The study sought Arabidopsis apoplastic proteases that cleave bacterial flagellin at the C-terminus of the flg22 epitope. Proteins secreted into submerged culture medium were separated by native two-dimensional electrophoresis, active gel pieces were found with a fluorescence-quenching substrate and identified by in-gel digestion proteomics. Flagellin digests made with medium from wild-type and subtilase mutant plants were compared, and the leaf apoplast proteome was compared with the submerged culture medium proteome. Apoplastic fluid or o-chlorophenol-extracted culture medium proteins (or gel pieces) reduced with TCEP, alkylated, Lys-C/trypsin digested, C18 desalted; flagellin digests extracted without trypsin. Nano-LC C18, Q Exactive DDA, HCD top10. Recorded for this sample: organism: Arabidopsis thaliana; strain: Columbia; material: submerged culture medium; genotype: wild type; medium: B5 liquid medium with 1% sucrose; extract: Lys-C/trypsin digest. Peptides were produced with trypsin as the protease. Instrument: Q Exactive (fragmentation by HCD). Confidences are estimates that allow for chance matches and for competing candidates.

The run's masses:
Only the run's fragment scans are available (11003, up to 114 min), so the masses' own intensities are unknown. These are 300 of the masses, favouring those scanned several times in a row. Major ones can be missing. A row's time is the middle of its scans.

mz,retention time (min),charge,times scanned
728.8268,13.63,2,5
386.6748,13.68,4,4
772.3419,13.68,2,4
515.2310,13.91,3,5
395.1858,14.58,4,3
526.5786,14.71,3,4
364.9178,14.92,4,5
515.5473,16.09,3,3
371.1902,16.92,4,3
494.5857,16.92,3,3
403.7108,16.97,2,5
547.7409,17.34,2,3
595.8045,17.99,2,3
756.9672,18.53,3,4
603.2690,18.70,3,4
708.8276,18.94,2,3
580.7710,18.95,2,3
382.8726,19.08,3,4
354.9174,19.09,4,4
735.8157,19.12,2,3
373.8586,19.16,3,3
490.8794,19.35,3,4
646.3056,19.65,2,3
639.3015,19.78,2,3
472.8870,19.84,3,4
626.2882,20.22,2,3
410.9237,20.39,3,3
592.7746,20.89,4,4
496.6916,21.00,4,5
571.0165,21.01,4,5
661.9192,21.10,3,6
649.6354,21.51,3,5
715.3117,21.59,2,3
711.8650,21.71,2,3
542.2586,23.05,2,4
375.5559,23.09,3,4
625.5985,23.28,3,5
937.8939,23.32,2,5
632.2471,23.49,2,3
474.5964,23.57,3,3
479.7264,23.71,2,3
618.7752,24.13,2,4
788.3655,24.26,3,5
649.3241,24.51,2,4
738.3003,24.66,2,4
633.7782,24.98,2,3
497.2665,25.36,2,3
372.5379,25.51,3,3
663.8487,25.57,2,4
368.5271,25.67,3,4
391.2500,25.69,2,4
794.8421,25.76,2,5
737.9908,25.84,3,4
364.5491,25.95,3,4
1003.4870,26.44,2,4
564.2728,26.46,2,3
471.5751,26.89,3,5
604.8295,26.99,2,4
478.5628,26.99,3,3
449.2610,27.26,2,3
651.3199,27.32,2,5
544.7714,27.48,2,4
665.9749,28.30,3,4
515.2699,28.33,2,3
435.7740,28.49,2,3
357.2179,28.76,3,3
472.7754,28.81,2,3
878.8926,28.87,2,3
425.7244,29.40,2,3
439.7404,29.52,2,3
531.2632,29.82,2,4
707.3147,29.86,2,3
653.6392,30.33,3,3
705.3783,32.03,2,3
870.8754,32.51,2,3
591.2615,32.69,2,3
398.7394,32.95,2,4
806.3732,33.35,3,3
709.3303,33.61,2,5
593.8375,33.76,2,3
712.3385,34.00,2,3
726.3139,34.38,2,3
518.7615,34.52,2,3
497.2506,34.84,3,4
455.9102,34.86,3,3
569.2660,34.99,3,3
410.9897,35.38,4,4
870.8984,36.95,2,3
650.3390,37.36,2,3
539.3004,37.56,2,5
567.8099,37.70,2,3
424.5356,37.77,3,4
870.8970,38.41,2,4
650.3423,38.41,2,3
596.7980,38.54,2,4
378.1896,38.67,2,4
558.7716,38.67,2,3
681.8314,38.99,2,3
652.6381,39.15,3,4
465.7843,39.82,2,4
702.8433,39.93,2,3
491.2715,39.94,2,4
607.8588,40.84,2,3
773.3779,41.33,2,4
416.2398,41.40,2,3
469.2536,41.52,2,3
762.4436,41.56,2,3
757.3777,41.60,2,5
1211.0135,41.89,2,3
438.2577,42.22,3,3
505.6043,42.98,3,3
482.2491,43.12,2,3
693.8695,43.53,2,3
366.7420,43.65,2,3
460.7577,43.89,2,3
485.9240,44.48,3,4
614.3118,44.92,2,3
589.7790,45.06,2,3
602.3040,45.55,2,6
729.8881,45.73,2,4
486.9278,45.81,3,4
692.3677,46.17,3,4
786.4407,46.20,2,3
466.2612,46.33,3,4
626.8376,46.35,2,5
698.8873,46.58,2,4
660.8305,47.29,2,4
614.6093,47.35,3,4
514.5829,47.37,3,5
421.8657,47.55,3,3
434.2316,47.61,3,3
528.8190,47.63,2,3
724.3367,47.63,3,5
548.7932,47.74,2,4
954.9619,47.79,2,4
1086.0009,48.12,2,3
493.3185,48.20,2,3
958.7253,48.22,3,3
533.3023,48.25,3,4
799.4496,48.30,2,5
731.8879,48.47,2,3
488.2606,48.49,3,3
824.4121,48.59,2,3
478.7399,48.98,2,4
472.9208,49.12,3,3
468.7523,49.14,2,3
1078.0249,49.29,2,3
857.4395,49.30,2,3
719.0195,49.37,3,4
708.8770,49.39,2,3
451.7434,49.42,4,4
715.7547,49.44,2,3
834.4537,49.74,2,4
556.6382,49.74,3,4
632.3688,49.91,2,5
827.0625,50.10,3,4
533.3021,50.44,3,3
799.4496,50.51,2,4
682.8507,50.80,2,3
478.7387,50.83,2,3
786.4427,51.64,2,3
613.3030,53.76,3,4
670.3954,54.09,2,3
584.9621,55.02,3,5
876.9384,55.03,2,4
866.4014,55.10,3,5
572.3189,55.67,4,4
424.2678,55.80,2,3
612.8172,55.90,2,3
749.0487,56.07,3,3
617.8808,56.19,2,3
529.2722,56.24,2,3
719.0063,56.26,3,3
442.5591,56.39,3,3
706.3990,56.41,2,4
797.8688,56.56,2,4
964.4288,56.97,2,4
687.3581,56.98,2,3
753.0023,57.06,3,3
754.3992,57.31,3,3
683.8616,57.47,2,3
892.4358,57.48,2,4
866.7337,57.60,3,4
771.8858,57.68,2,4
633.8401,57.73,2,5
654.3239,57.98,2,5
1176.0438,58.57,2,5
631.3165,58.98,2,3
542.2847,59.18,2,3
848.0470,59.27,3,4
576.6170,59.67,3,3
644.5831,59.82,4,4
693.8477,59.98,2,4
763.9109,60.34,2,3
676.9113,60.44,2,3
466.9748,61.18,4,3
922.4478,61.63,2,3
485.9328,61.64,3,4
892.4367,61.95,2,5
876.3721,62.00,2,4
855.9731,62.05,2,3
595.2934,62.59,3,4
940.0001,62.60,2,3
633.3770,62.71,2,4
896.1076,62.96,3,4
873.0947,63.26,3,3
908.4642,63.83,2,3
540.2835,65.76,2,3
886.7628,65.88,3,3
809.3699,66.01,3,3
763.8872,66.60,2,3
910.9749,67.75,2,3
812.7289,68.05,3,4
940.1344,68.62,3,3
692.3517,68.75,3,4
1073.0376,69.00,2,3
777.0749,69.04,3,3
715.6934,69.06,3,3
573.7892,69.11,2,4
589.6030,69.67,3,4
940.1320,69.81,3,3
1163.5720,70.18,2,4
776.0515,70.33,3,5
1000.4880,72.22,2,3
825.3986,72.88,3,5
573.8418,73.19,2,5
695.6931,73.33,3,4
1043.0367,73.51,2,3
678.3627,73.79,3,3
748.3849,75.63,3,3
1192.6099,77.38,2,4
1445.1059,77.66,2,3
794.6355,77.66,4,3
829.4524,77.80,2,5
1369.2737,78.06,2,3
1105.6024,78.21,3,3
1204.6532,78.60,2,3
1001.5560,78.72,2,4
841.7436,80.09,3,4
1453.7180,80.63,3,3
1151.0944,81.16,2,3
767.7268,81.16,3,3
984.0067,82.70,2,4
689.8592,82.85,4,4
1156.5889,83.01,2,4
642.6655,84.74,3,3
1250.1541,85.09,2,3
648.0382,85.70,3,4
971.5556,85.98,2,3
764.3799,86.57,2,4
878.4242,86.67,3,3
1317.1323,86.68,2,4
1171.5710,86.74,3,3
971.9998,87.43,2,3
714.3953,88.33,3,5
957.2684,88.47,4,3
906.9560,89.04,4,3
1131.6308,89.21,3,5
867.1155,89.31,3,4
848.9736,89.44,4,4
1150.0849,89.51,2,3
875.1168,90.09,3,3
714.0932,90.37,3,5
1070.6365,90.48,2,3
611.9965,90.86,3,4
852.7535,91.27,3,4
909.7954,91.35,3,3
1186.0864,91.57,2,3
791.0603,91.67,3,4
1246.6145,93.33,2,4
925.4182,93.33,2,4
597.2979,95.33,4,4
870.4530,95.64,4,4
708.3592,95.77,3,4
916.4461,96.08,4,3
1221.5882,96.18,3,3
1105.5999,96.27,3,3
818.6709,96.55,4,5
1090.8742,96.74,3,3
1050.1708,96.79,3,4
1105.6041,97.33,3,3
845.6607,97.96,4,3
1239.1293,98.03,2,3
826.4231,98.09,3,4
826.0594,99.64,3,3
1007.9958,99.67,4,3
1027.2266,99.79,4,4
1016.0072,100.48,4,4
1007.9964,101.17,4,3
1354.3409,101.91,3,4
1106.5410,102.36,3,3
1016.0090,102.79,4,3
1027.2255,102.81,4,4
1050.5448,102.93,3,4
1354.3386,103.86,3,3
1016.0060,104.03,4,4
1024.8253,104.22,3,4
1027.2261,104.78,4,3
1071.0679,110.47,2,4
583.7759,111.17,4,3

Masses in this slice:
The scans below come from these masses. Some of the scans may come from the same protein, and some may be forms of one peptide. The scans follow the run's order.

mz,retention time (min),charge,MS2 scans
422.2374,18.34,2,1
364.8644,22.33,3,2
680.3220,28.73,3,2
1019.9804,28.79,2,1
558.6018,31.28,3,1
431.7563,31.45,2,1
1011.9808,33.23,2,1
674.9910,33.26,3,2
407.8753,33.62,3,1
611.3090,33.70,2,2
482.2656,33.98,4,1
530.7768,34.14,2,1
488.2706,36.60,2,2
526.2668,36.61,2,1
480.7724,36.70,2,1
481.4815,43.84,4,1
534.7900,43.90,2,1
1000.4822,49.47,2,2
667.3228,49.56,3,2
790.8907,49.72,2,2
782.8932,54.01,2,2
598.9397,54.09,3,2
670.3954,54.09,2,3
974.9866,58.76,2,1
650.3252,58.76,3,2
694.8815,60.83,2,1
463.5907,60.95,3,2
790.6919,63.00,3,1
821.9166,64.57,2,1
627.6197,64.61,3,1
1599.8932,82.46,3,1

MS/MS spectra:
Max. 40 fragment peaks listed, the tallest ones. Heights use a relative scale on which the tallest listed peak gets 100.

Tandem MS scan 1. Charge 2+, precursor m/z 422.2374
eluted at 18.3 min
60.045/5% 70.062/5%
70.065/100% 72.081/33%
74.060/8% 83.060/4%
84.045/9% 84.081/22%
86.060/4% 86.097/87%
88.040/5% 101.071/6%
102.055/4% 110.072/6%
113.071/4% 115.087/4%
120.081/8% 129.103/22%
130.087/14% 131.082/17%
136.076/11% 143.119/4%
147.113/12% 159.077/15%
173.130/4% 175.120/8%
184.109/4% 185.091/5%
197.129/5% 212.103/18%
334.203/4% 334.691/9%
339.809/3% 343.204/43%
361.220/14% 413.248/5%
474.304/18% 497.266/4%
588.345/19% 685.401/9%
Fragment annotation: 175.120 is y1 +R, 361.220 is y3 +SV, 474.304 is y4 +L, 588.345 is y5 +N, 685.401 is y6 +P, 343.204 is y6++, 159.077 is b2 +AS, 334.691 is y6-NH3++, 131.082 is a2, 184.109 is internal PN-CO, 185.091 is internal SP, 212.103 is internal PN, 60.045 is S immonium, 70.065 is P immonium, 72.081 is V immonium, 86.097 is L/I immonium
Ranked matches:
- ASPNLSVR: near certain

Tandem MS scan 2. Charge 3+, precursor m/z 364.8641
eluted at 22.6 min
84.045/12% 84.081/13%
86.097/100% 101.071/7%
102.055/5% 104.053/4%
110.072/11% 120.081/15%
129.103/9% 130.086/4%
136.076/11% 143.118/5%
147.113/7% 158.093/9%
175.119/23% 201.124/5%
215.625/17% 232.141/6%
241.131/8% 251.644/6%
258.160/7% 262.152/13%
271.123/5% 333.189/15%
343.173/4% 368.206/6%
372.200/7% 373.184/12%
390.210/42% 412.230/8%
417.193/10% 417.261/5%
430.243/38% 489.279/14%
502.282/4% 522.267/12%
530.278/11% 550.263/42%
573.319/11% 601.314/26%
Fragment annotation: 175.119 is y1 +R, 232.141 is y2 +G, 333.189 is y3 +T, 430.243 is y4 +P, 215.625 is y4++, 258.160 is b2 +TR, 550.263 is b4 +YE, 158.093 is y1-NH3, 412.230 is y4-H2O, 241.131 is b2-NH3, 522.267 is a4, 84.045 is E-H2O immonium, 86.097 is L/I immonium, 102.055 is E immonium, 136.076 is Y immonium
Ranked matches:
- TRYEIPTGR: near certain

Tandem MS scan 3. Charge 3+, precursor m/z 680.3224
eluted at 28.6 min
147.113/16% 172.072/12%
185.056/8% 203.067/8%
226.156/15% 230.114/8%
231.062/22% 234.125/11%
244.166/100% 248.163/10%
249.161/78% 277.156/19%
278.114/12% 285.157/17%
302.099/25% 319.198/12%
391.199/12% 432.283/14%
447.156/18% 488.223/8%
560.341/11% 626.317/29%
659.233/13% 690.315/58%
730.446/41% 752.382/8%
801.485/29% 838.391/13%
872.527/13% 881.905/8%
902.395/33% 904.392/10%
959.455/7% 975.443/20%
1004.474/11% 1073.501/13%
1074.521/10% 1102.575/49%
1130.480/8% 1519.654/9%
Fragment annotation: 147.113 is y1 +K, 244.166 is y2 +P, 690.315 is y6, 902.395 is y8 +PD, 881.905 is y15++, 277.156 is b2 +LY, 391.199 is b3 +N, 226.156 is y2-H2O, 488.223 is y4-H2O, 626.317 is y6-CH4SO, 838.391 is y8-CH4SO, 249.161 is a2, 230.114 is internal TQ, 278.114 is internal YN, 447.156 is internal DPSM[Oxidation], 659.233 is internal PDPSM[Oxidation]D
Ranked matches:
- LYNFQNTQKPDPSM[Oxidation]DPK: very likely

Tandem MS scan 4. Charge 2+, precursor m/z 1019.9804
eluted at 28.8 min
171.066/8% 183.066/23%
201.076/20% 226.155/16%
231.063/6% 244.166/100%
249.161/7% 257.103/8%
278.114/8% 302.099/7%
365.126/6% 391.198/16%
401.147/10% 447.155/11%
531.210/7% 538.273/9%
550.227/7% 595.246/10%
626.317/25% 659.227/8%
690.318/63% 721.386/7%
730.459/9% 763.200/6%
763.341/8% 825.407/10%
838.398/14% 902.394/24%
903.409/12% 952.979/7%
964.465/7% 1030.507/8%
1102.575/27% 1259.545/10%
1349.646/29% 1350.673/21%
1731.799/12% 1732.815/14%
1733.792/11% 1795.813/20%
Same neutral mass as scan 3, at another charge and at about the same time. The peaks in common include that scan's b3, y2, y6 and y8.
Fragment annotation: 244.166 is y2 +PK, 690.318 is y6, 902.394 is y8 +PD, 1030.507 is y9 +K, 391.198 is b3 +LYN, 538.273 is b4 +F, 1349.646 is b11, 1795.813 is b15, 226.155 is y2-H2O, 626.317 is y6-CH4SO, 838.398 is y8-CH4SO, 763.341 is b6-NH3, 1731.799 is b15-CH4SO, 249.161 is a2, 278.114 is internal YN, 447.155 is internal DPSM[Oxidation], 1732.815 is b15-CH4SO M+1
Ranked matches:
- LYNFQNTQKPDPSM[Oxidation]DPK: very likely

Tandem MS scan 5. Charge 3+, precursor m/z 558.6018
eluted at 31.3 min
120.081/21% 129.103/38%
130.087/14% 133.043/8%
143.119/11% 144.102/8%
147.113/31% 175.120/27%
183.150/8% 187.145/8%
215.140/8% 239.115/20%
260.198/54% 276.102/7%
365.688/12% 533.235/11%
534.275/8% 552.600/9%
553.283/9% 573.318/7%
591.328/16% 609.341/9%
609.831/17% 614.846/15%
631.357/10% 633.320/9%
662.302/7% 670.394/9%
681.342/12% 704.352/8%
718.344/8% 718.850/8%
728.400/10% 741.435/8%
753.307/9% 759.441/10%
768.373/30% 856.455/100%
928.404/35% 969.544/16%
Fragment annotation: 175.120 is y1 +R, 534.275 is y4 +IMD, 681.342 is y5 +F, 768.373 is y6 +S, 928.404 is y7 +C[Carbamidomethyl], 533.235 is y8++ +H, 718.344 is y12++, 239.115 is b2 +HT, 609.341 is b6, 591.328 is b6-H2O, 552.600 is parent-H2O+++, 120.081 is F immonium, 133.043 is C(cam) immonium, 718.850 is y12++ M+1
Ranked matches:
- HTIGVTHC[Carbamidomethyl]SFIMDR: near certain

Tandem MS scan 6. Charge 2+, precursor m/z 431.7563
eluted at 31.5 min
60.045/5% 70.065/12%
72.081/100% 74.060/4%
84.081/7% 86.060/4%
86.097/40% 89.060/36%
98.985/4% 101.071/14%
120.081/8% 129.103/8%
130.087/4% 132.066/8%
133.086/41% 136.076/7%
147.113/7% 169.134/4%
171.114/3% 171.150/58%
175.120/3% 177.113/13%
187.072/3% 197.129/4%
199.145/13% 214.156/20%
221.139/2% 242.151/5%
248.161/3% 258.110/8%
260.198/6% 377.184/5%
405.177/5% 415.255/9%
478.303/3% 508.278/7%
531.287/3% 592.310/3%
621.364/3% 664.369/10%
Fragment annotation: 147.113 is y1 +K, 260.198 is y2 +I, 478.303 is y4 +AF, 664.369 is y6 +GE, 199.145 is b2 +VV, 129.103 is y1-H2O, 130.087 is y1-NH3, 171.150 is a2, 187.072 is internal GE, 258.110 is internal GEA, 405.177 is internal GEAF, 72.081 is V immonium, 84.081 is K-NH3 immonium, 86.097 is L/I immonium, 120.081 is F immonium
Ranked matches:
- VVGEAFIK: near certain

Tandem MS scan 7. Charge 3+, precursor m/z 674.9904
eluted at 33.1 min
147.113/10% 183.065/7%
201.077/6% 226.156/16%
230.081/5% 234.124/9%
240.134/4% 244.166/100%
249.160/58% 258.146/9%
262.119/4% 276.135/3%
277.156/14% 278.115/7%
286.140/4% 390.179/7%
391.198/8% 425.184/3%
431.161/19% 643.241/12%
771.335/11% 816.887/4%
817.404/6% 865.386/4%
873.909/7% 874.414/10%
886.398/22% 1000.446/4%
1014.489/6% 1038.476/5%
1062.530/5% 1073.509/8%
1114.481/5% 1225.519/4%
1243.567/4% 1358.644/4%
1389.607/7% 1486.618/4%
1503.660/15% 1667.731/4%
Against scan 3, this peptide measures about 16.00 Da lighter. Shared peaks include scan 3's b2, b3, y1 and y2. Shifted by that mass, divided by the ion's charge: scan 3's y8 to 886.398, y15++ to 873.909.
Fragment annotation: 147.113 is y1 +K, 244.166 is y2 +P, 886.398 is y8, 1014.489 is y9 +K, 816.887 is y14++, 873.909 is y15++ +N, 277.156 is b2 +LY, 391.198 is b3 +N, 226.156 is y2-H2O, 771.335 is y7-H2O, 865.386 is y15-NH3++, 249.160 is a2, 234.124 is internal NF-CO, 262.119 is internal NF, 276.135 is internal FQ, 278.115 is internal YN, 390.179 is internal NFQ, 425.184 is internal YNF, 431.161 is internal DPSM, 643.241 is internal PDPSMD, 874.414 is y15++ M+1
Ranked matches:
- LYNFQNTQKPDPSMDPK: very likely

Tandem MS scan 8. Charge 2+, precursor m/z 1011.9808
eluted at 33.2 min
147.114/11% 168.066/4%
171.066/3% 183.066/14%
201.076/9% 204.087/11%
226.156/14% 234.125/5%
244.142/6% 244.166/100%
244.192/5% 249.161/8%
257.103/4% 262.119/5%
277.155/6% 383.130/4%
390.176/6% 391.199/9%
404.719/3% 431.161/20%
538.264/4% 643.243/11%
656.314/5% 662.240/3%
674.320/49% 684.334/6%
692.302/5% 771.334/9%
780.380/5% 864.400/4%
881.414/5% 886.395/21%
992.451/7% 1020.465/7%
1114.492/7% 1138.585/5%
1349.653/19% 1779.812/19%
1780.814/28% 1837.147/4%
The same neutral mass as scan 7, at another charge and at about the same time. The peaks in common include scan 7's b2, b3, y1, y2 and y8.
Fragment annotation: 147.114 is y1 +K, 244.166 is y2 +P, 674.320 is y6, 886.395 is y8 +PD, 277.155 is b2 +LY, 391.199 is b3 +N, 538.264 is b4 +F, 780.380 is b6 +QN, 881.414 is b7 +T, 1349.653 is b11, 1779.812 is b15, 226.156 is y2-H2O, 656.314 is y6-H2O, 771.334 is y7-H2O, 864.400 is b7-NH3, 992.451 is b8-NH3, 249.161 is a2, 234.125 is internal NF-CO, 262.119 is internal NF, 390.176 is internal NFQ, 431.161 is internal DPSM, 643.243 is internal PDPSMD, 1780.814 is b15 M+1
Ranked matches:
- LYNFQNTQKPDPSMDPK: near certain

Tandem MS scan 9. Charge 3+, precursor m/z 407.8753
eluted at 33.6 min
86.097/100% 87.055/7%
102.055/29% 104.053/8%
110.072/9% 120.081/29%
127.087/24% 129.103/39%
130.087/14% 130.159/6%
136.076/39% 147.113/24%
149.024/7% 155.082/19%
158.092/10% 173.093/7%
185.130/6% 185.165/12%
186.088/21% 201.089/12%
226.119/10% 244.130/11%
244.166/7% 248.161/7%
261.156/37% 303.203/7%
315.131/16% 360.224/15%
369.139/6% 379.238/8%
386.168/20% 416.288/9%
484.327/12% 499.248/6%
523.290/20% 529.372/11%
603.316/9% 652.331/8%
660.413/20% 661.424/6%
Fragment annotation: 147.113 is y1 +K, 261.156 is y2 +N, 360.224 is y3 +V, 523.290 is y4 +Y, 652.331 is y5 +E, 186.088 is b2 +NA, 315.131 is b3 +E, 386.168 is b4 +A, 499.248 is b5 +L, 129.103 is y1-H2O, 130.087 is y1-NH3, 244.130 is y2-NH3, 369.139 is b4-NH3, 87.055 is a1, 158.092 is a2, 173.093 is internal AE-CO, 185.130 is internal AL, 201.089 is internal AE, 86.097 is L/I immonium, 102.055 is E immonium, 136.076 is Y immonium
Ranked matches:
- NAEALAEYVNK: near certain
Further peaks fit a co-eluting peptide: GPMLLGVK/2 at m/z 407.75, with 155.082 is b2, 303.203 is y3, 416.288 is y4, 529.372 is y5, 660.413 is y6

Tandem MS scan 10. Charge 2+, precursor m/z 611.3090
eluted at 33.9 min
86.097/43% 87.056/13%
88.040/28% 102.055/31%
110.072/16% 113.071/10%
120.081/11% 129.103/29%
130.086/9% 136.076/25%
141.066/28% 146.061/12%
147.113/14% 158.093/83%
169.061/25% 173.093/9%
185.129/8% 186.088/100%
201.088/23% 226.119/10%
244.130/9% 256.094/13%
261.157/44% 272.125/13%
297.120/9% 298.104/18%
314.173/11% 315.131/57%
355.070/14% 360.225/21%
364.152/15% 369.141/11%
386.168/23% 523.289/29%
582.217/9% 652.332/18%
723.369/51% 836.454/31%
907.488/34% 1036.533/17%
Same neutral mass as scan 9, at another charge and at about the same time. The peaks in common include that scan's b2, b3, b4, y1, y2, y3, y4 and y5.
Fragment annotation: 147.113 is y1 +K, 261.157 is y2 +N, 360.225 is y3 +V, 523.289 is y4 +Y, 652.332 is y5 +E, 723.369 is y6 +A, 836.454 is y7 +L, 907.488 is y8 +A, 1036.533 is y9 +E, 186.088 is b2 +NA, 315.131 is b3 +E, 386.168 is b4 +A, 129.103 is y1-H2O, 130.086 is y1-NH3, 244.130 is y2-NH3, 169.061 is b2-NH3, 297.120 is b3-H2O, 298.104 is b3-NH3, 369.141 is b4-NH3, 87.056 is a1, 158.093 is a2, 173.093 is internal AE-CO, 185.129 is internal AL, 201.088 is internal AE, 272.125 is internal AEA, 314.173 is internal EAL, 364.152 is internal AEY, 86.097 is L/I immonium, 102.055 is E immonium, 136.076 is Y immonium
Ranked matches:
- NAEALAEYVNK: near certain

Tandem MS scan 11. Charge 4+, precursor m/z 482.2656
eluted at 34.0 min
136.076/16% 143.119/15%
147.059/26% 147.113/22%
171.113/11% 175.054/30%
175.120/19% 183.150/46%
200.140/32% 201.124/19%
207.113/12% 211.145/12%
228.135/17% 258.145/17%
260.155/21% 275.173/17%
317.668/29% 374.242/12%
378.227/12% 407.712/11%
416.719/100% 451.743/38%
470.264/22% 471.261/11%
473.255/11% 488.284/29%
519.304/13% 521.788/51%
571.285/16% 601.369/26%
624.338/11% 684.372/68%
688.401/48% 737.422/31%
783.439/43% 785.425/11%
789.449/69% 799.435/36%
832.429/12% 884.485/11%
Fragment annotation: 175.120 is y1 +R, 519.304 is y4 +STR, 260.155 is y4++, 317.668 is y5++ +D, 832.429 is y7 +PT, 416.719 is y7++, 521.788 is y9++ +PI, 171.113 is b2 +IG, 684.372 is b6, 783.439 is b7 +V, 884.485 is b8 +T, 407.712 is y7-H2O++, 143.119 is a2
Ranked matches:
- IGRIEDVTPIPTDSTRR: near certain

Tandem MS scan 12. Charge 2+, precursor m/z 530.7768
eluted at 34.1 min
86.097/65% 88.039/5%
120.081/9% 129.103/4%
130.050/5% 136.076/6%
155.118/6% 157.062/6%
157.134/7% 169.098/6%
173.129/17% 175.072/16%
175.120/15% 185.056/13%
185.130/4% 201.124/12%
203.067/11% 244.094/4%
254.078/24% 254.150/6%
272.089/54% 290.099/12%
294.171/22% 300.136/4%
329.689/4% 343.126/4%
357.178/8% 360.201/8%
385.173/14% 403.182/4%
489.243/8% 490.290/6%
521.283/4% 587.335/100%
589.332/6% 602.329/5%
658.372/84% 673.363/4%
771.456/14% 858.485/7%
Fragment annotation: 175.120 is y1 +R, 587.335 is y5, 294.171 is y5++, 658.372 is y6 +A, 329.689 is y6++, 771.456 is y7 +I, 858.485 is y8 +S, 203.067 is b2 +DS, 290.099 is b3 +S, 403.182 is b4 +I, 185.056 is b2-H2O, 272.089 is b3-H2O, 385.173 is b4-H2O, 88.039 is a1, 175.072 is a2, 157.134 is internal IA-CO, 169.098 is internal AP, 173.129 is internal SI-CO, 185.130 is internal IA, 201.124 is internal SI, 300.136 is internal PAM, 86.097 is L/I immonium
Ranked matches:
- DSSIAPAMIR: near certain
Further peaks fit a co-eluting peptide: AVAHQPISIAIEAGGR/3 at m/z 530.63, with 360.201 is y4, 489.243 is y5, 602.329 is y6, 673.363 is y7

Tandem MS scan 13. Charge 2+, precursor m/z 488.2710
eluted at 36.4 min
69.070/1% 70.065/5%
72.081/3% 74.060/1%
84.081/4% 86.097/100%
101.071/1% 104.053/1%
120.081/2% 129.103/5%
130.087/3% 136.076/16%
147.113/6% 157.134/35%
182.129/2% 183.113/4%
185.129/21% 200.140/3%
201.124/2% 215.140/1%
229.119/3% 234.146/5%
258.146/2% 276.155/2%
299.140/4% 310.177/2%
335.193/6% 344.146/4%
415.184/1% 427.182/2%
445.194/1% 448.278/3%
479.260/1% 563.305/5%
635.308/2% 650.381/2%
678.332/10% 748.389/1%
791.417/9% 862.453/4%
Fragment annotation: 147.113 is y1 +K, 234.146 is y2 +S, 335.193 is y3 +T, 448.278 is y4 +L, 563.305 is y5 +D, 678.332 is y6 +D, 791.417 is y7 +I, 862.453 is y8 +A, 185.129 is b2 +LA, 129.103 is y1-H2O, 130.087 is y1-NH3, 157.134 is a2, 201.124 is internal ID-CO, 215.140 is internal LT, 229.119 is internal ID, 344.146 is internal IDD, 415.184 is internal AIDD, 445.194 is internal DDLT, 74.060 is T immonium, 84.081 is K-NH3 immonium, 86.097 is L/I immonium
Ranked matches:
- LAIDDLTSK: near certain

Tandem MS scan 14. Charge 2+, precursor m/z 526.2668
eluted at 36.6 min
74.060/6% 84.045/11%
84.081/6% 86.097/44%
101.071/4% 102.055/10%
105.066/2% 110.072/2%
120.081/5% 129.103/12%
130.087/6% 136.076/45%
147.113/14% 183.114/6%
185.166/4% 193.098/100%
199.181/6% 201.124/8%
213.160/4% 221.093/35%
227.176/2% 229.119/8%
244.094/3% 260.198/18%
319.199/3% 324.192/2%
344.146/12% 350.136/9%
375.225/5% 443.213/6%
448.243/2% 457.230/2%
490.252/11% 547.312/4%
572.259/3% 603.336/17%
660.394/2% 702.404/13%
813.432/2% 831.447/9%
Fragment annotation: 147.113 is y1 +K, 260.198 is y2 +I, 375.225 is y3 +D, 490.252 is y4 +D, 603.336 is y5 +I, 702.404 is y6 +V, 831.447 is y7 +E, 221.093 is b2 +GY, 350.136 is b3 +E, 129.103 is y1-H2O, 130.087 is y1-NH3, 813.432 is y7-H2O, 193.098 is a2, 185.166 is internal VI-CO, 201.124 is internal EV-CO, 213.160 is internal VI, 229.119 is internal EV, 344.146 is internal IDD, 443.213 is internal VIDD, 457.230 is internal EVID, 84.045 is E-H2O immonium, 84.081 is K-NH3 immonium, 86.097 is L/I immonium, 102.055 is E immonium, 136.076 is Y immonium
Ranked matches:
- GYEVIDDIK: near certain

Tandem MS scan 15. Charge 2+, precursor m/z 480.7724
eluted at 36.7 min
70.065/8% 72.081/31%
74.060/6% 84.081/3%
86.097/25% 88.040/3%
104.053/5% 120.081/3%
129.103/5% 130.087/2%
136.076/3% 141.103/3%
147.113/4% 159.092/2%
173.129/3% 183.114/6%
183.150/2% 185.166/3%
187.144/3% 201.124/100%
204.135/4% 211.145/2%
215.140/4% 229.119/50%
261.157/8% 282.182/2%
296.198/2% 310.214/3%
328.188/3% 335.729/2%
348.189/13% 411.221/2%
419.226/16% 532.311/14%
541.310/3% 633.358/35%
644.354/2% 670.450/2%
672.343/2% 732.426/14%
Fragment annotation: 147.113 is y1 +K, 204.135 is y2 +G, 261.157 is y3 +G, 348.189 is y4 +S, 419.226 is y5 +A, 532.311 is y6 +L, 633.358 is y7 +T, 732.426 is y8 +V, 229.119 is b2 +DL, 328.188 is b3 +V, 129.103 is y1-H2O, 130.087 is y1-NH3, 411.221 is b4-H2O, 88.040 is a1, 201.124 is a2, 187.144 is internal TL-CO, 215.140 is internal TL, 72.081 is V immonium, 74.060 is T immonium, 84.081 is K-NH3 immonium, 86.097 is L/I immonium
Ranked matches:
- DLVTLASGGK: near certain

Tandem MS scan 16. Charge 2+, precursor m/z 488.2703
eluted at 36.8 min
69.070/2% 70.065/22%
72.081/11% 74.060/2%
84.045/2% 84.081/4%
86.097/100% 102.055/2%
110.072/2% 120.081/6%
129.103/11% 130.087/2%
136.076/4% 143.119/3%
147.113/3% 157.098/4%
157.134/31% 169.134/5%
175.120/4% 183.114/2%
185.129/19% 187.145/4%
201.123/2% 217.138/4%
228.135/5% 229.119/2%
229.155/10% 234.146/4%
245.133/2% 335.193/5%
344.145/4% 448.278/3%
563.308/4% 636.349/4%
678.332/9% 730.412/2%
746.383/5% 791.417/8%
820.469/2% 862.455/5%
Same precursor as scan 13 and at about the same time. Recurring here: scan 13's y1, y2, y3, y4, y5, y6, y7 and y8.
Fragment annotation: 147.113 is y1 +K, 234.146 is y2 +S, 335.193 is y3 +T, 448.278 is y4 +L, 563.308 is y5 +D, 678.332 is y6 +D, 791.417 is y7 +I, 862.455 is y8 +A, 185.129 is b2 +LA, 129.103 is y1-H2O, 130.087 is y1-NH3, 157.134 is a2, 201.123 is internal ID-CO, 229.119 is internal ID, 344.145 is internal IDD, 74.060 is T immonium, 84.081 is K-NH3 immonium, 86.097 is L/I immonium
Ranked matches:
- LAIDDLTSK: near certain

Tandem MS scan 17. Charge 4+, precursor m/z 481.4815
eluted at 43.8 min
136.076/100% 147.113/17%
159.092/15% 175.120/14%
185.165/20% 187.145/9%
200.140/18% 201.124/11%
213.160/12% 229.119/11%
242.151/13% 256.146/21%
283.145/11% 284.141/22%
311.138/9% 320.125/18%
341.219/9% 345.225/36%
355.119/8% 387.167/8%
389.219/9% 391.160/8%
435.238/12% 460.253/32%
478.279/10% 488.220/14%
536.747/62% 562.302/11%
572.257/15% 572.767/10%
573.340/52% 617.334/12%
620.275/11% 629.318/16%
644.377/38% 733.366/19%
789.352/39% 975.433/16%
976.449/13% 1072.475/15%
Fragment annotation: 147.113 is y1 +K, 435.238 is y3 +C[Carbamidomethyl]K, 629.318 is y5 +GH, 789.352 is y6 +C[Carbamidomethyl], 975.433 is y7 +W, 488.220 is y7++, 1072.475 is y8 +P, 536.747 is y8++, 242.151 is b3 +GAL, 341.219 is b4 +V, 617.334 is b6 +EF, 185.165 is internal LV-CO, 201.124 is internal VE-CO, 213.160 is internal LV, 229.119 is internal VE, 256.146 is internal PW-CO, 283.145 is internal FY-CO, 284.141 is internal PW, 311.138 is internal FY, 355.119 is internal C[Carbamidomethyl]GH, 136.076 is Y immonium, 159.092 is W immonium
Ranked matches:
- GALVEFYAPWC[Carbamidomethyl]GHC[Carbamidomethyl]KK: near certain
Further peaks fit a co-eluting peptide: GDFAIDIGR/2 at m/z 482.25, with 175.120 is y1, 320.125 is b3, 345.225 is y3, 391.160 is b4, 460.253 is y4, 573.340 is y5, 644.377 is y6

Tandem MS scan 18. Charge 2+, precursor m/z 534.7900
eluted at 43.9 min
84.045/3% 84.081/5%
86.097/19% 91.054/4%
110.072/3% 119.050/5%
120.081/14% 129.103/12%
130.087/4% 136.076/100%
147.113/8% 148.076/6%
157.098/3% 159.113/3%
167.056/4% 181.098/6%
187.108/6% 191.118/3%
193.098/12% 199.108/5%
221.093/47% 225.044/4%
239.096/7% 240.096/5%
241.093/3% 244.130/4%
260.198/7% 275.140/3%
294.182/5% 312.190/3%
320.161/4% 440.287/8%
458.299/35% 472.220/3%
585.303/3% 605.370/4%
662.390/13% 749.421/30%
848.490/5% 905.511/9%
Fragment annotation: 147.113 is y1 +K, 260.198 is y2 +L, 458.299 is y4 +PT, 605.370 is y5 +F, 662.390 is y6 +G, 749.421 is y7 +S, 848.490 is y8 +V, 905.511 is y9 +G, 221.093 is b2 +YG, 320.161 is b3 +V, 129.103 is y1-H2O, 130.087 is y1-NH3, 440.287 is y4-H2O, 294.182 is y5-H2O++, 193.098 is a2, 157.098 is internal GV, 159.113 is internal VS-CO, 181.098 is internal PT-H2O, 187.108 is internal VS, 199.108 is internal PT, 244.130 is internal GVS, 84.081 is K-NH3 immonium, 86.097 is L/I immonium, 120.081 is F immonium, 136.076 is Y immonium
Ranked matches:
- YGVSGFPTLK: near certain

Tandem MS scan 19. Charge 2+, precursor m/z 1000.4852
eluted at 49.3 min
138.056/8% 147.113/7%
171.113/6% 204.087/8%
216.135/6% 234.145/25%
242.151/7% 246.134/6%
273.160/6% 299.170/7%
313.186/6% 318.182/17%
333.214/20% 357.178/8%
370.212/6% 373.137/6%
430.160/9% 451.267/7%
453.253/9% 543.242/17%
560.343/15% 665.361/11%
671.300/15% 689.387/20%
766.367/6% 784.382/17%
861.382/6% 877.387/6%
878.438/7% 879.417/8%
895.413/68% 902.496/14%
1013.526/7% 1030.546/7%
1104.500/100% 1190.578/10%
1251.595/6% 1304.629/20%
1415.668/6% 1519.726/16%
Fragment annotation: 147.113 is y1 +K, 234.145 is y2 +S, 333.214 is y3 +V, 560.343 is y5 +NI, 689.387 is y6 +E, 902.496 is y8 +NV, 1030.546 is y9 +Q, 1190.578 is y10 +C[Carbamidomethyl], 1304.629 is y11 +N, 1519.726 is y13 +SQ, 171.113 is b2 +LG, 318.182 is b3 +F, 216.135 is y2-H2O, 1013.526 is y9-NH3, 1415.668 is y12-NH3, 357.178 is internal ENI
Ranked matches:
- LGFYSQNC[Carbamidomethyl]QNVENIVSK: near certain

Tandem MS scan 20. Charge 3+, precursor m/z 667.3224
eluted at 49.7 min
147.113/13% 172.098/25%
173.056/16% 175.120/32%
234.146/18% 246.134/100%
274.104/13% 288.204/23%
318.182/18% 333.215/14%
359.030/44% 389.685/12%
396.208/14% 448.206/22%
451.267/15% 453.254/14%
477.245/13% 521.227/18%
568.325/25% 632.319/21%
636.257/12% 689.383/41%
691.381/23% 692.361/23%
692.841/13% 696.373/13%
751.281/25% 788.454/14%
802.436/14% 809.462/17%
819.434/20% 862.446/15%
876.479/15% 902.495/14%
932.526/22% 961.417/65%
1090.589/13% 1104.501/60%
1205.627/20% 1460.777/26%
Same neutral mass as scan 19, at another charge and at about the same time. Shared peaks include scan 19's b3, y1, y2, y3, y6 and y8.
Fragment annotation: 147.113 is y1 +K, 234.146 is y2 +S, 333.215 is y3 +V, 689.383 is y6 +ENI, 788.454 is y7 +V, 902.495 is y8 +N, 318.182 is b3 +LGF
Ranked matches:
- LGFYSQNC[Carbamidomethyl]QNVENIVSK: very likely

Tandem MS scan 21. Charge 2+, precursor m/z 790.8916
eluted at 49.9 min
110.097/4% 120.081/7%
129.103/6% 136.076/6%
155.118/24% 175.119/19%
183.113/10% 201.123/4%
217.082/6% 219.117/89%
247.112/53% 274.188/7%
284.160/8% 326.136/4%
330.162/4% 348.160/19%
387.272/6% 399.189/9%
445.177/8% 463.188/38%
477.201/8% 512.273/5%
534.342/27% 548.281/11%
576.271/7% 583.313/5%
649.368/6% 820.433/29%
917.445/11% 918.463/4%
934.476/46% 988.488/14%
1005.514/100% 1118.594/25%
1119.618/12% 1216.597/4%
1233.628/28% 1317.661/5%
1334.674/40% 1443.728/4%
Fragment annotation: 175.119 is y1 +R, 274.188 is y2 +V, 387.272 is y3 +L, 534.342 is y4 +F, 649.368 is y5 +D, 820.433 is y7 +GN, 934.476 is y8 +N, 1005.514 is y9 +A, 1118.594 is y10 +I, 1233.628 is y11 +D, 1334.674 is y12 +T, 247.112 is b2 +M[Oxidation]V, 348.160 is b3 +T, 463.188 is b4 +D, 576.271 is b5 +I, 917.445 is y8-NH3, 988.488 is y9-NH3, 1216.597 is y11-NH3, 183.113 is b2-CH4SO, 284.160 is b3-CH4SO, 399.189 is b4-CH4SO, 445.177 is b4-H2O, 512.273 is b5-CH4SO, 583.313 is b6-CH4SO, 219.117 is a2, 201.123 is internal VT, 217.082 is internal TD, 120.081 is F immonium
Ranked matches:
- M[Oxidation]VTDIANGNDFLVR: near certain

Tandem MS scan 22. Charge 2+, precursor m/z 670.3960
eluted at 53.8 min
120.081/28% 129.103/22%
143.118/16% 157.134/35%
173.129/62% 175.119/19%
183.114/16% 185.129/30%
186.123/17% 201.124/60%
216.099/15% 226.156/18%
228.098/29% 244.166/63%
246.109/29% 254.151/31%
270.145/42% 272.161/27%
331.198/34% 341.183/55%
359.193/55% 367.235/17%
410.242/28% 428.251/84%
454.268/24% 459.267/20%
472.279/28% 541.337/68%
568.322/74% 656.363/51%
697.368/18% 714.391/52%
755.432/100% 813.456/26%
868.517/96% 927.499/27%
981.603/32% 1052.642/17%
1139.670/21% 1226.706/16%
Fragment annotation: 244.166 is y2 +PK, 331.198 is y3 +S, 428.251 is y4 +P, 541.337 is y5 +L, 656.363 is y6 +D, 755.432 is y7 +V, 868.517 is y8 +L, 981.603 is y9 +L, 1052.642 is y10 +A, 1139.670 is y11 +S, 1226.706 is y12 +S, 201.124 is b2 +IS, 359.193 is b4 +SA, 472.279 is b5 +L, 129.103 is y1-H2O, 226.156 is y2-H2O, 410.242 is y4-H2O, 183.114 is b2-H2O, 270.145 is b3-H2O, 341.183 is b4-H2O, 454.268 is b5-H2O, 173.129 is a2, 157.134 is internal AL-CO, 185.129 is internal AL, 228.098 is internal SSA-H2O, 246.109 is internal SSA, 254.151 is internal SAL-H2O, 272.161 is internal SAL
Ranked matches:
- ISSALLVDLPSPK: near certain

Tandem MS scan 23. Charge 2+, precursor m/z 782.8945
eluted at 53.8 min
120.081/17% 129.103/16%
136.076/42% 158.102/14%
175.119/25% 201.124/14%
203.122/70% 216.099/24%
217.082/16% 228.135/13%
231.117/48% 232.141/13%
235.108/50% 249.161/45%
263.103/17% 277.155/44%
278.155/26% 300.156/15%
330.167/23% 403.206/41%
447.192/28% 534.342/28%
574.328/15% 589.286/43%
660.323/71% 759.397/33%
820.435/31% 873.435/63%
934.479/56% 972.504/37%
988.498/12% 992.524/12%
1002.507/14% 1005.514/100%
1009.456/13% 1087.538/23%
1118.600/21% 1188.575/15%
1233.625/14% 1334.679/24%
Against scan 21, this peptide measures about 15.99 Da lighter. The peaks in common include that scan's y1, y4, y7, y8, y9, y10, y11 and y12. Moved by the same mass: scan 21's b2 to 231.117, b4 to 447.192.
Fragment annotation: 175.119 is y1 +R, 534.342 is y4 +FLV, 820.435 is y7 +GND, 934.479 is y8 +N, 1005.514 is y9 +A, 1118.600 is y10 +I, 1233.625 is y11 +D, 1334.679 is y12 +T, 231.117 is b2 +MV, 447.192 is b4 +TD, 203.122 is a2, 300.156 is internal DIA, 330.167 is internal TDI, 120.081 is F immonium
Ranked matches:
- MVTDIANGNDFLVR: near certain

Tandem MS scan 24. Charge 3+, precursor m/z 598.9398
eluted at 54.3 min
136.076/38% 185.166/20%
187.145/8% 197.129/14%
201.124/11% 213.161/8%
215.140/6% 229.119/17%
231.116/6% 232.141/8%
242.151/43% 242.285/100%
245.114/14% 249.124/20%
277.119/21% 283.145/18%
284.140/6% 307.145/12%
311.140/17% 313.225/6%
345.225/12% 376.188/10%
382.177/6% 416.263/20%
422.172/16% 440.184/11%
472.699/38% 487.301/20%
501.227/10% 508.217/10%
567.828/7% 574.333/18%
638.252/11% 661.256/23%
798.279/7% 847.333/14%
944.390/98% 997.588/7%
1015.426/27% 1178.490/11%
Relative to scan 17, this peptide measures about 128.10 Da lighter. Shared peaks include scan 17's b3. Shifted by that mass: scan 17's y3 to 307.145 (y2 here), y5 to 501.227 (y4 here), y6 to 661.256 (y5 here), y7 to 847.333 (y6 here), y8 to 944.390 (y7 here).
Fragment annotation: 307.145 is y2 +C[Carbamidomethyl]K, 501.227 is y4 +GH, 661.256 is y5 +C[Carbamidomethyl], 847.333 is y6 +W, 944.390 is y7 +P, 472.699 is y7++, 1015.426 is y8 +A, 508.217 is y8++, 1178.490 is y9 +Y, 242.151 is b3 +GAL, 185.166 is internal LV-CO, 201.124 is internal VE-CO, 213.161 is internal LV, 229.119 is internal VE, 249.124 is internal EF-CO, 277.119 is internal EF, 283.145 is internal FY-CO, 284.140 is internal PW, 311.140 is internal FY, 376.188 is internal VEF, 382.177 is internal FYA, 422.172 is internal EFY-H2O, 440.184 is internal EFY, 638.252 is internal PWC[Carbamidomethyl]GH, 798.279 is internal PWC[Carbamidomethyl]GHC[Carbamidomethyl], 136.076 is Y immonium
Ranked matches:
- GALVEFYAPWC[Carbamidomethyl]GHC[Carbamidomethyl]K: near certain

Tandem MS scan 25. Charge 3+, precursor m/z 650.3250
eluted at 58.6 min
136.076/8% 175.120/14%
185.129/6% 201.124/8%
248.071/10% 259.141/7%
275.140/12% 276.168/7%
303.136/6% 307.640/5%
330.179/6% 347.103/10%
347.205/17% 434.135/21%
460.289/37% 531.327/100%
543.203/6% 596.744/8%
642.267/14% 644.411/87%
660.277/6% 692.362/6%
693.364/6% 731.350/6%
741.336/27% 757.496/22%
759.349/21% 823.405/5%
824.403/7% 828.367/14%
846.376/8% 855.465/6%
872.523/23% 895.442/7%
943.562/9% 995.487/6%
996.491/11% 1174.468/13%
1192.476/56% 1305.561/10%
Fragment annotation: 175.120 is y1 +R, 276.168 is y2 +T, 347.205 is y3 +A, 460.289 is y4 +L, 531.327 is y5 +A, 644.411 is y6 +I, 757.496 is y7 +I, 872.523 is y8 +D, 943.562 is y9 +A, 660.277 is b5, 759.349 is b6 +V, 846.376 is b7 +S, 1192.476 is b10 +C[Carbamidomethyl]AD, 596.744 is b10++, 1305.561 is b11 +I, 259.141 is y2-NH3, 330.179 is y3-NH3, 543.203 is b4-H2O, 642.267 is b5-H2O, 741.336 is b6-H2O, 828.367 is b7-H2O, 1174.468 is b10-H2O, 731.350 is a6, 185.129 is internal IA, 248.071 is internal SC[Carbamidomethyl], 347.103 is internal C[Carbamidomethyl]AD, 434.135 is internal SC[Carbamidomethyl]AD
Ranked matches:
- EC[Carbamidomethyl]DRVVSC[Carbamidomethyl]ADIIALATR: near certain

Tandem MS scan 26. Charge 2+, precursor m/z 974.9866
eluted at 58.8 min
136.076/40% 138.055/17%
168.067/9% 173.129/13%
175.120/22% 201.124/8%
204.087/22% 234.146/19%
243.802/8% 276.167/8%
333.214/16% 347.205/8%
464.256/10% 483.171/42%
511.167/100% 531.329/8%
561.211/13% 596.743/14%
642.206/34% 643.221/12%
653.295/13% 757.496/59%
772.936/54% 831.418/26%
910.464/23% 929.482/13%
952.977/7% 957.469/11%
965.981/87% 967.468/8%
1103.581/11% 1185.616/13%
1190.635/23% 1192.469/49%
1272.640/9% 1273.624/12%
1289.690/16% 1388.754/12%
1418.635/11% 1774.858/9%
Same neutral mass as scan 25, at another charge and at about the same time. The peaks in common include scan 25's b10, b10++, y1, y2, y3, y5 and y7.
Fragment annotation: 175.120 is y1 +R, 276.167 is y2 +T, 347.205 is y3 +A, 531.329 is y5 +AL, 757.496 is y7 +II, 1103.581 is y10 +C[Carbamidomethyl]AD, 1190.635 is y11 +S, 1289.690 is y12 +V, 1388.754 is y13 +V, 772.936 is y14++ +R, 910.464 is y16++ +C[Carbamidomethyl]D, 561.211 is b4, 1192.469 is b10, 596.743 is b10++, 1418.635 is b12 +II, 1774.858 is b16, 965.981 is parent-H2O++
Ranked matches:
- EC[Carbamidomethyl]DRVVSC[Carbamidomethyl]ADIIALATR: near certain

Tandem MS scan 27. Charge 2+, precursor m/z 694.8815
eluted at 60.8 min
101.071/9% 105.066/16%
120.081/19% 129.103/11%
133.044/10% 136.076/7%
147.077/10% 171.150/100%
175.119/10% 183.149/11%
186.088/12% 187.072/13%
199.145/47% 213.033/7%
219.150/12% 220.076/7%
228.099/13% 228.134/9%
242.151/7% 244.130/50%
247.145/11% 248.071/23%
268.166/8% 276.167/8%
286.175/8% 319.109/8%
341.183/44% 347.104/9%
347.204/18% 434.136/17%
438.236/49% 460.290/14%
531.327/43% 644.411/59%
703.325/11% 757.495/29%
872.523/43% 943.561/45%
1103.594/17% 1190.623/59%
Relative to scan 25, the neutral mass is about 560.20 Da lighter. Shared peaks include that scan's y2, y3, y4, y5, y6, y7, y8 and y9. Shifted by that mass: scan 25's b6 to 199.145 (b2 here), b7 to 286.175 (b3 here).
Fragment annotation: 175.119 is y1 +R, 276.167 is y2 +T, 347.204 is y3 +A, 460.290 is y4 +L, 531.327 is y5 +A, 644.411 is y6 +I, 757.495 is y7 +I, 872.523 is y8 +D, 943.561 is y9 +A, 1103.594 is y10 +C[Carbamidomethyl], 1190.623 is y11 +S, 199.145 is b2 +VV, 286.175 is b3 +S, 268.166 is b3-H2O, 171.150 is a2, 187.072 is internal AD, 220.076 is internal SC[Carbamidomethyl]-CO, 248.071 is internal SC[Carbamidomethyl], 319.109 is internal SC[Carbamidomethyl]A, 347.104 is internal C[Carbamidomethyl]AD, 434.136 is internal SC[Carbamidomethyl]AD, 133.044 is C(cam) immonium
Ranked matches:
- VVSC[Carbamidomethyl]ADIIALATR: near certain

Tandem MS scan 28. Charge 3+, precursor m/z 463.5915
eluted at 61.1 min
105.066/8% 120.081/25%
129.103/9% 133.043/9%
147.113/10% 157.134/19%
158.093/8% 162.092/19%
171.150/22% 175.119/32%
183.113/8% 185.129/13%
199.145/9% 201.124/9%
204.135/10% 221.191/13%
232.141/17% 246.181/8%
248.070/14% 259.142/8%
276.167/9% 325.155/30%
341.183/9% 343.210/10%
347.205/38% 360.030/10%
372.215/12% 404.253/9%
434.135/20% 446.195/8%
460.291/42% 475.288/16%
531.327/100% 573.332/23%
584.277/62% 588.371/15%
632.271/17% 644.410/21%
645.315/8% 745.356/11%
Same neutral mass as scan 27, at another charge and at about the same time. Shared peaks include scan 27's b2, y1, y2, y3, y4, y5 and y6.
Fragment annotation: 175.119 is y1 +R, 276.167 is y2 +T, 347.205 is y3 +A, 460.291 is y4 +L, 531.327 is y5 +A, 644.410 is y6 +I, 199.145 is b2 +VV, 632.271 is b6, 745.356 is b7 +I, 158.093 is y1-NH3, 259.142 is y2-NH3, 171.150 is a2, 157.134 is internal IA-CO, 185.129 is internal IA, 248.070 is internal SC[Carbamidomethyl], 434.135 is internal SC[Carbamidomethyl]AD, 133.043 is C(cam) immonium
Ranked matches:
- VVSC[Carbamidomethyl]ADIIALATR: near certain

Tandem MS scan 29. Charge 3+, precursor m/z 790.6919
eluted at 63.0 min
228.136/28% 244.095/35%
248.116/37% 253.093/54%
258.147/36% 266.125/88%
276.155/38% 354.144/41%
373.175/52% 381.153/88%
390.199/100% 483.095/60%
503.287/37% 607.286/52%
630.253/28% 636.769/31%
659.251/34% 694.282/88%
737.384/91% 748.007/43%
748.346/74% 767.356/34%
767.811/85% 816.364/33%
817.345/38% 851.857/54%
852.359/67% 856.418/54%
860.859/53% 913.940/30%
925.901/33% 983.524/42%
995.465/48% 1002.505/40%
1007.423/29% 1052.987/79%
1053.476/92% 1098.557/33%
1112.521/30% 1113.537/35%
Fragment annotation: 276.155 is y2 +EK, 390.199 is y3 +N, 503.287 is y4 +I, 737.384 is y6 +SF, 983.524 is y8 +FV, 1098.557 is y9 +D, 607.286 is y10++ +D, 856.418 is y15++, 913.940 is y16++ +D, 995.465 is y17++ +Y, 1052.987 is y18++ +D, 748.007 is y19+++ +H, 266.125 is b3 +AGH, 381.153 is b4 +D, 659.251 is b6 +YD, 636.769 is b12++, 694.282 is b13++ +D, 767.811 is b14++ +F, 817.345 is b15++ +V, 860.859 is b16++ +S, 258.147 is y2-H2O, 373.175 is y3-NH3, 1112.521 is y19-H2O++, 248.116 is b3-H2O, 851.857 is b16-H2O++, 852.359 is b16-NH3++, 925.901 is b17-NH3++, 228.136 is internal IN, 244.095 is internal NE, 253.093 is internal HD, 748.346 is y19+++ M+1
Ranked matches:
- AGHDYDGGRDLDDFVSFINEK: near certain

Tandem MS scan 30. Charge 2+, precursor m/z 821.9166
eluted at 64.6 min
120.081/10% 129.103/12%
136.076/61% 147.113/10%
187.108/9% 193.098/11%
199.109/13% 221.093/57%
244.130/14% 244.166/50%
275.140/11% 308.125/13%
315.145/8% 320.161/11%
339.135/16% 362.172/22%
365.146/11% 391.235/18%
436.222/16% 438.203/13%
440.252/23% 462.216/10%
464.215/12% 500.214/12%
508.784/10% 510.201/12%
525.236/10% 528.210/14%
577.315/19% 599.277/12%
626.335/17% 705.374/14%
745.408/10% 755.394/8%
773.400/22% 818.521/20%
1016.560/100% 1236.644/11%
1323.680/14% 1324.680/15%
Fragment annotation: 147.113 is y1 +K, 244.166 is y2 +P, 391.235 is y3 +F, 577.315 is y4 +W, 705.374 is y5 +Q, 1016.560 is y8 +PTI, 508.784 is y8++, 1236.644 is y10 +GY, 1323.680 is y11 +S, 221.093 is b2 +YG, 320.161 is b3 +V, 464.215 is b5 +SG, 129.103 is y1-H2O, 193.098 is a2, 436.222 is a5, 187.108 is internal VS, 199.109 is internal PT, 244.130 is internal GVS, 308.125 is internal SGY, 315.145 is internal QW, 362.172 is internal YPT, 440.252 is internal PTIQ, 462.216 is internal QWF, 626.335 is internal PTIQW, 773.400 is internal PTIQWF, 120.081 is F immonium, 136.076 is Y immonium, 1324.680 is y11 M+1
Ranked matches:
- YGVSGYPTIQWFPK: near certain

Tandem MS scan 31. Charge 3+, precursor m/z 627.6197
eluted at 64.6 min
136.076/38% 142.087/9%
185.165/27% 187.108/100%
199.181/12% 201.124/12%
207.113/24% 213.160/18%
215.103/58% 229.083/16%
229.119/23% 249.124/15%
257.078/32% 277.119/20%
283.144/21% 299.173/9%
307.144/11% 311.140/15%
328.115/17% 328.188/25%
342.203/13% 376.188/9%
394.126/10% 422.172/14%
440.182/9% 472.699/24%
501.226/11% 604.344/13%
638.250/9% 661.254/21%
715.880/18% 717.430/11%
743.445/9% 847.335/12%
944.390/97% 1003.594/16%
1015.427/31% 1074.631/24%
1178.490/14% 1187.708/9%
Fragment annotation: 307.144 is y2 +C[Carbamidomethyl]K, 501.226 is y4 +GH, 661.254 is y5 +C[Carbamidomethyl], 847.335 is y6 +W, 944.390 is y7 +P, 472.699 is y7++, 1015.427 is y8 +A, 1178.490 is y9 +Y, 215.103 is b2 +DV, 328.188 is b3 +L, 187.108 is a2, 185.165 is internal VL-CO, 201.124 is internal VE-CO, 213.160 is internal VL, 229.119 is internal VE, 249.124 is internal EF-CO, 277.119 is internal EF, 283.144 is internal FY-CO, 311.140 is internal FY, 342.203 is internal LVE, 376.188 is internal VEF, 422.172 is internal EFY-H2O, 440.182 is internal EFY, 638.250 is internal PWC[Carbamidomethyl]GH, 136.076 is Y immonium
Ranked matches:
- DVLVEFYAPWC[Carbamidomethyl]GHC[Carbamidomethyl]K: near certain

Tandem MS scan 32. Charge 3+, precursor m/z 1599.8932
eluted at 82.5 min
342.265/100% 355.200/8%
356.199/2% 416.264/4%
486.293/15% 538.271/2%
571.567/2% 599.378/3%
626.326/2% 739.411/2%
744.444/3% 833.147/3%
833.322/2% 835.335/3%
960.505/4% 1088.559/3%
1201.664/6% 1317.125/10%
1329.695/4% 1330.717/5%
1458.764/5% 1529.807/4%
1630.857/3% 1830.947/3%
Fragment annotation: no ion series assigned
Ranked matches: none found

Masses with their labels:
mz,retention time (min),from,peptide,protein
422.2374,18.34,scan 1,ASPNLSVR,PER60
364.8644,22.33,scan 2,TRYEIPTGR,PER60
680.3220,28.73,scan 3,LYNFQNTQKPDPSM[Oxidation]DPK,PER60
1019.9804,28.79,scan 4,LYNFQNTQKPDPSM[Oxidation]DPK,PER60
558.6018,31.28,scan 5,HTIGVTHC[Carbamidomethyl]SFIMDR,PER60
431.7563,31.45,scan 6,VVGEAFIK,PER60
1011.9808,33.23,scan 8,LYNFQNTQKPDPSMDPK,PER60
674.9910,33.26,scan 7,LYNFQNTQKPDPSMDPK,PER60
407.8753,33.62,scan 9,NAEALAEYVNK,PDIL2-1
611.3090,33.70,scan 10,NAEALAEYVNK,PDIL2-1
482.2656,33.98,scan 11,IGRIEDVTPIPTDSTRR,RPS14A (or a close relative)
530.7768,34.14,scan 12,DSSIAPAMIR,PER60
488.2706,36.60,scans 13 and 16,LAIDDLTSK,PER60
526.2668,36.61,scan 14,GYEVIDDIK,PER60
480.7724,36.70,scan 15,DLVTLASGGK,PER60
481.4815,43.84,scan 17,GALVEFYAPWC[Carbamidomethyl]GHC[Carbamidomethyl]KK,PDIL2-1
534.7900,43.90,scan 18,YGVSGFPTLK,PDIL2-1
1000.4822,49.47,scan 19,LGFYSQNC[Carbamidomethyl]QNVENIVSK,PER60
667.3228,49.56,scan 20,LGFYSQNC[Carbamidomethyl]QNVENIVSK,PER60
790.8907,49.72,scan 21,M[Oxidation]VTDIANGNDFLVR,PER60
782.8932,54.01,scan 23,MVTDIANGNDFLVR,PER60
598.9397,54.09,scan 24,GALVEFYAPWC[Carbamidomethyl]GHC[Carbamidomethyl]K,PDIL2-1
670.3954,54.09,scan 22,ISSALLVDLPSPK,PER60
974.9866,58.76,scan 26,EC[Carbamidomethyl]DRVVSC[Carbamidomethyl]ADIIALATR,PER60
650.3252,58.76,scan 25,EC[Carbamidomethyl]DRVVSC[Carbamidomethyl]ADIIALATR,PER60
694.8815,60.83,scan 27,VVSC[Carbamidomethyl]ADIIALATR,PER60
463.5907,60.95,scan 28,VVSC[Carbamidomethyl]ADIIALATR,PER60
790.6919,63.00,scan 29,AGHDYDGGRDLDDFVSFINEK,PDIL2-1
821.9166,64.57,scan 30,YGVSGYPTIQWFPK,PDIL2-1
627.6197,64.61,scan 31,DVLVEFYAPWC[Carbamidomethyl]GHC[Carbamidomethyl]K,PDIL2-1
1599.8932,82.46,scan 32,no label,-

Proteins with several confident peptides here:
- Scans 1, 2, 3, 4, 5, 6, 7, 8, 12, 13, 14, 15, 16, 19, 20, 21, 22, 23, 25, 26, 27 and 28: 14 peptides of Peroxidase 60 (PER60, Q9FMR0, Arabidopsis thaliana). These scans cover residues 30-64, 90-106, 112-147, 152-164, 191-221 and 273-295 of its 331 residues.
- Scans 9, 10, 17, 18, 24, 29, 30 and 31: 7 peptides of Protein disulfide-isomerase like 2-1 (PDIL2-1, O22263, Arabidopsis thaliana). These scans cover residues 42-57, 92-105, 118-128, 161-175, 211-220 and 228-248 of its 361 residues.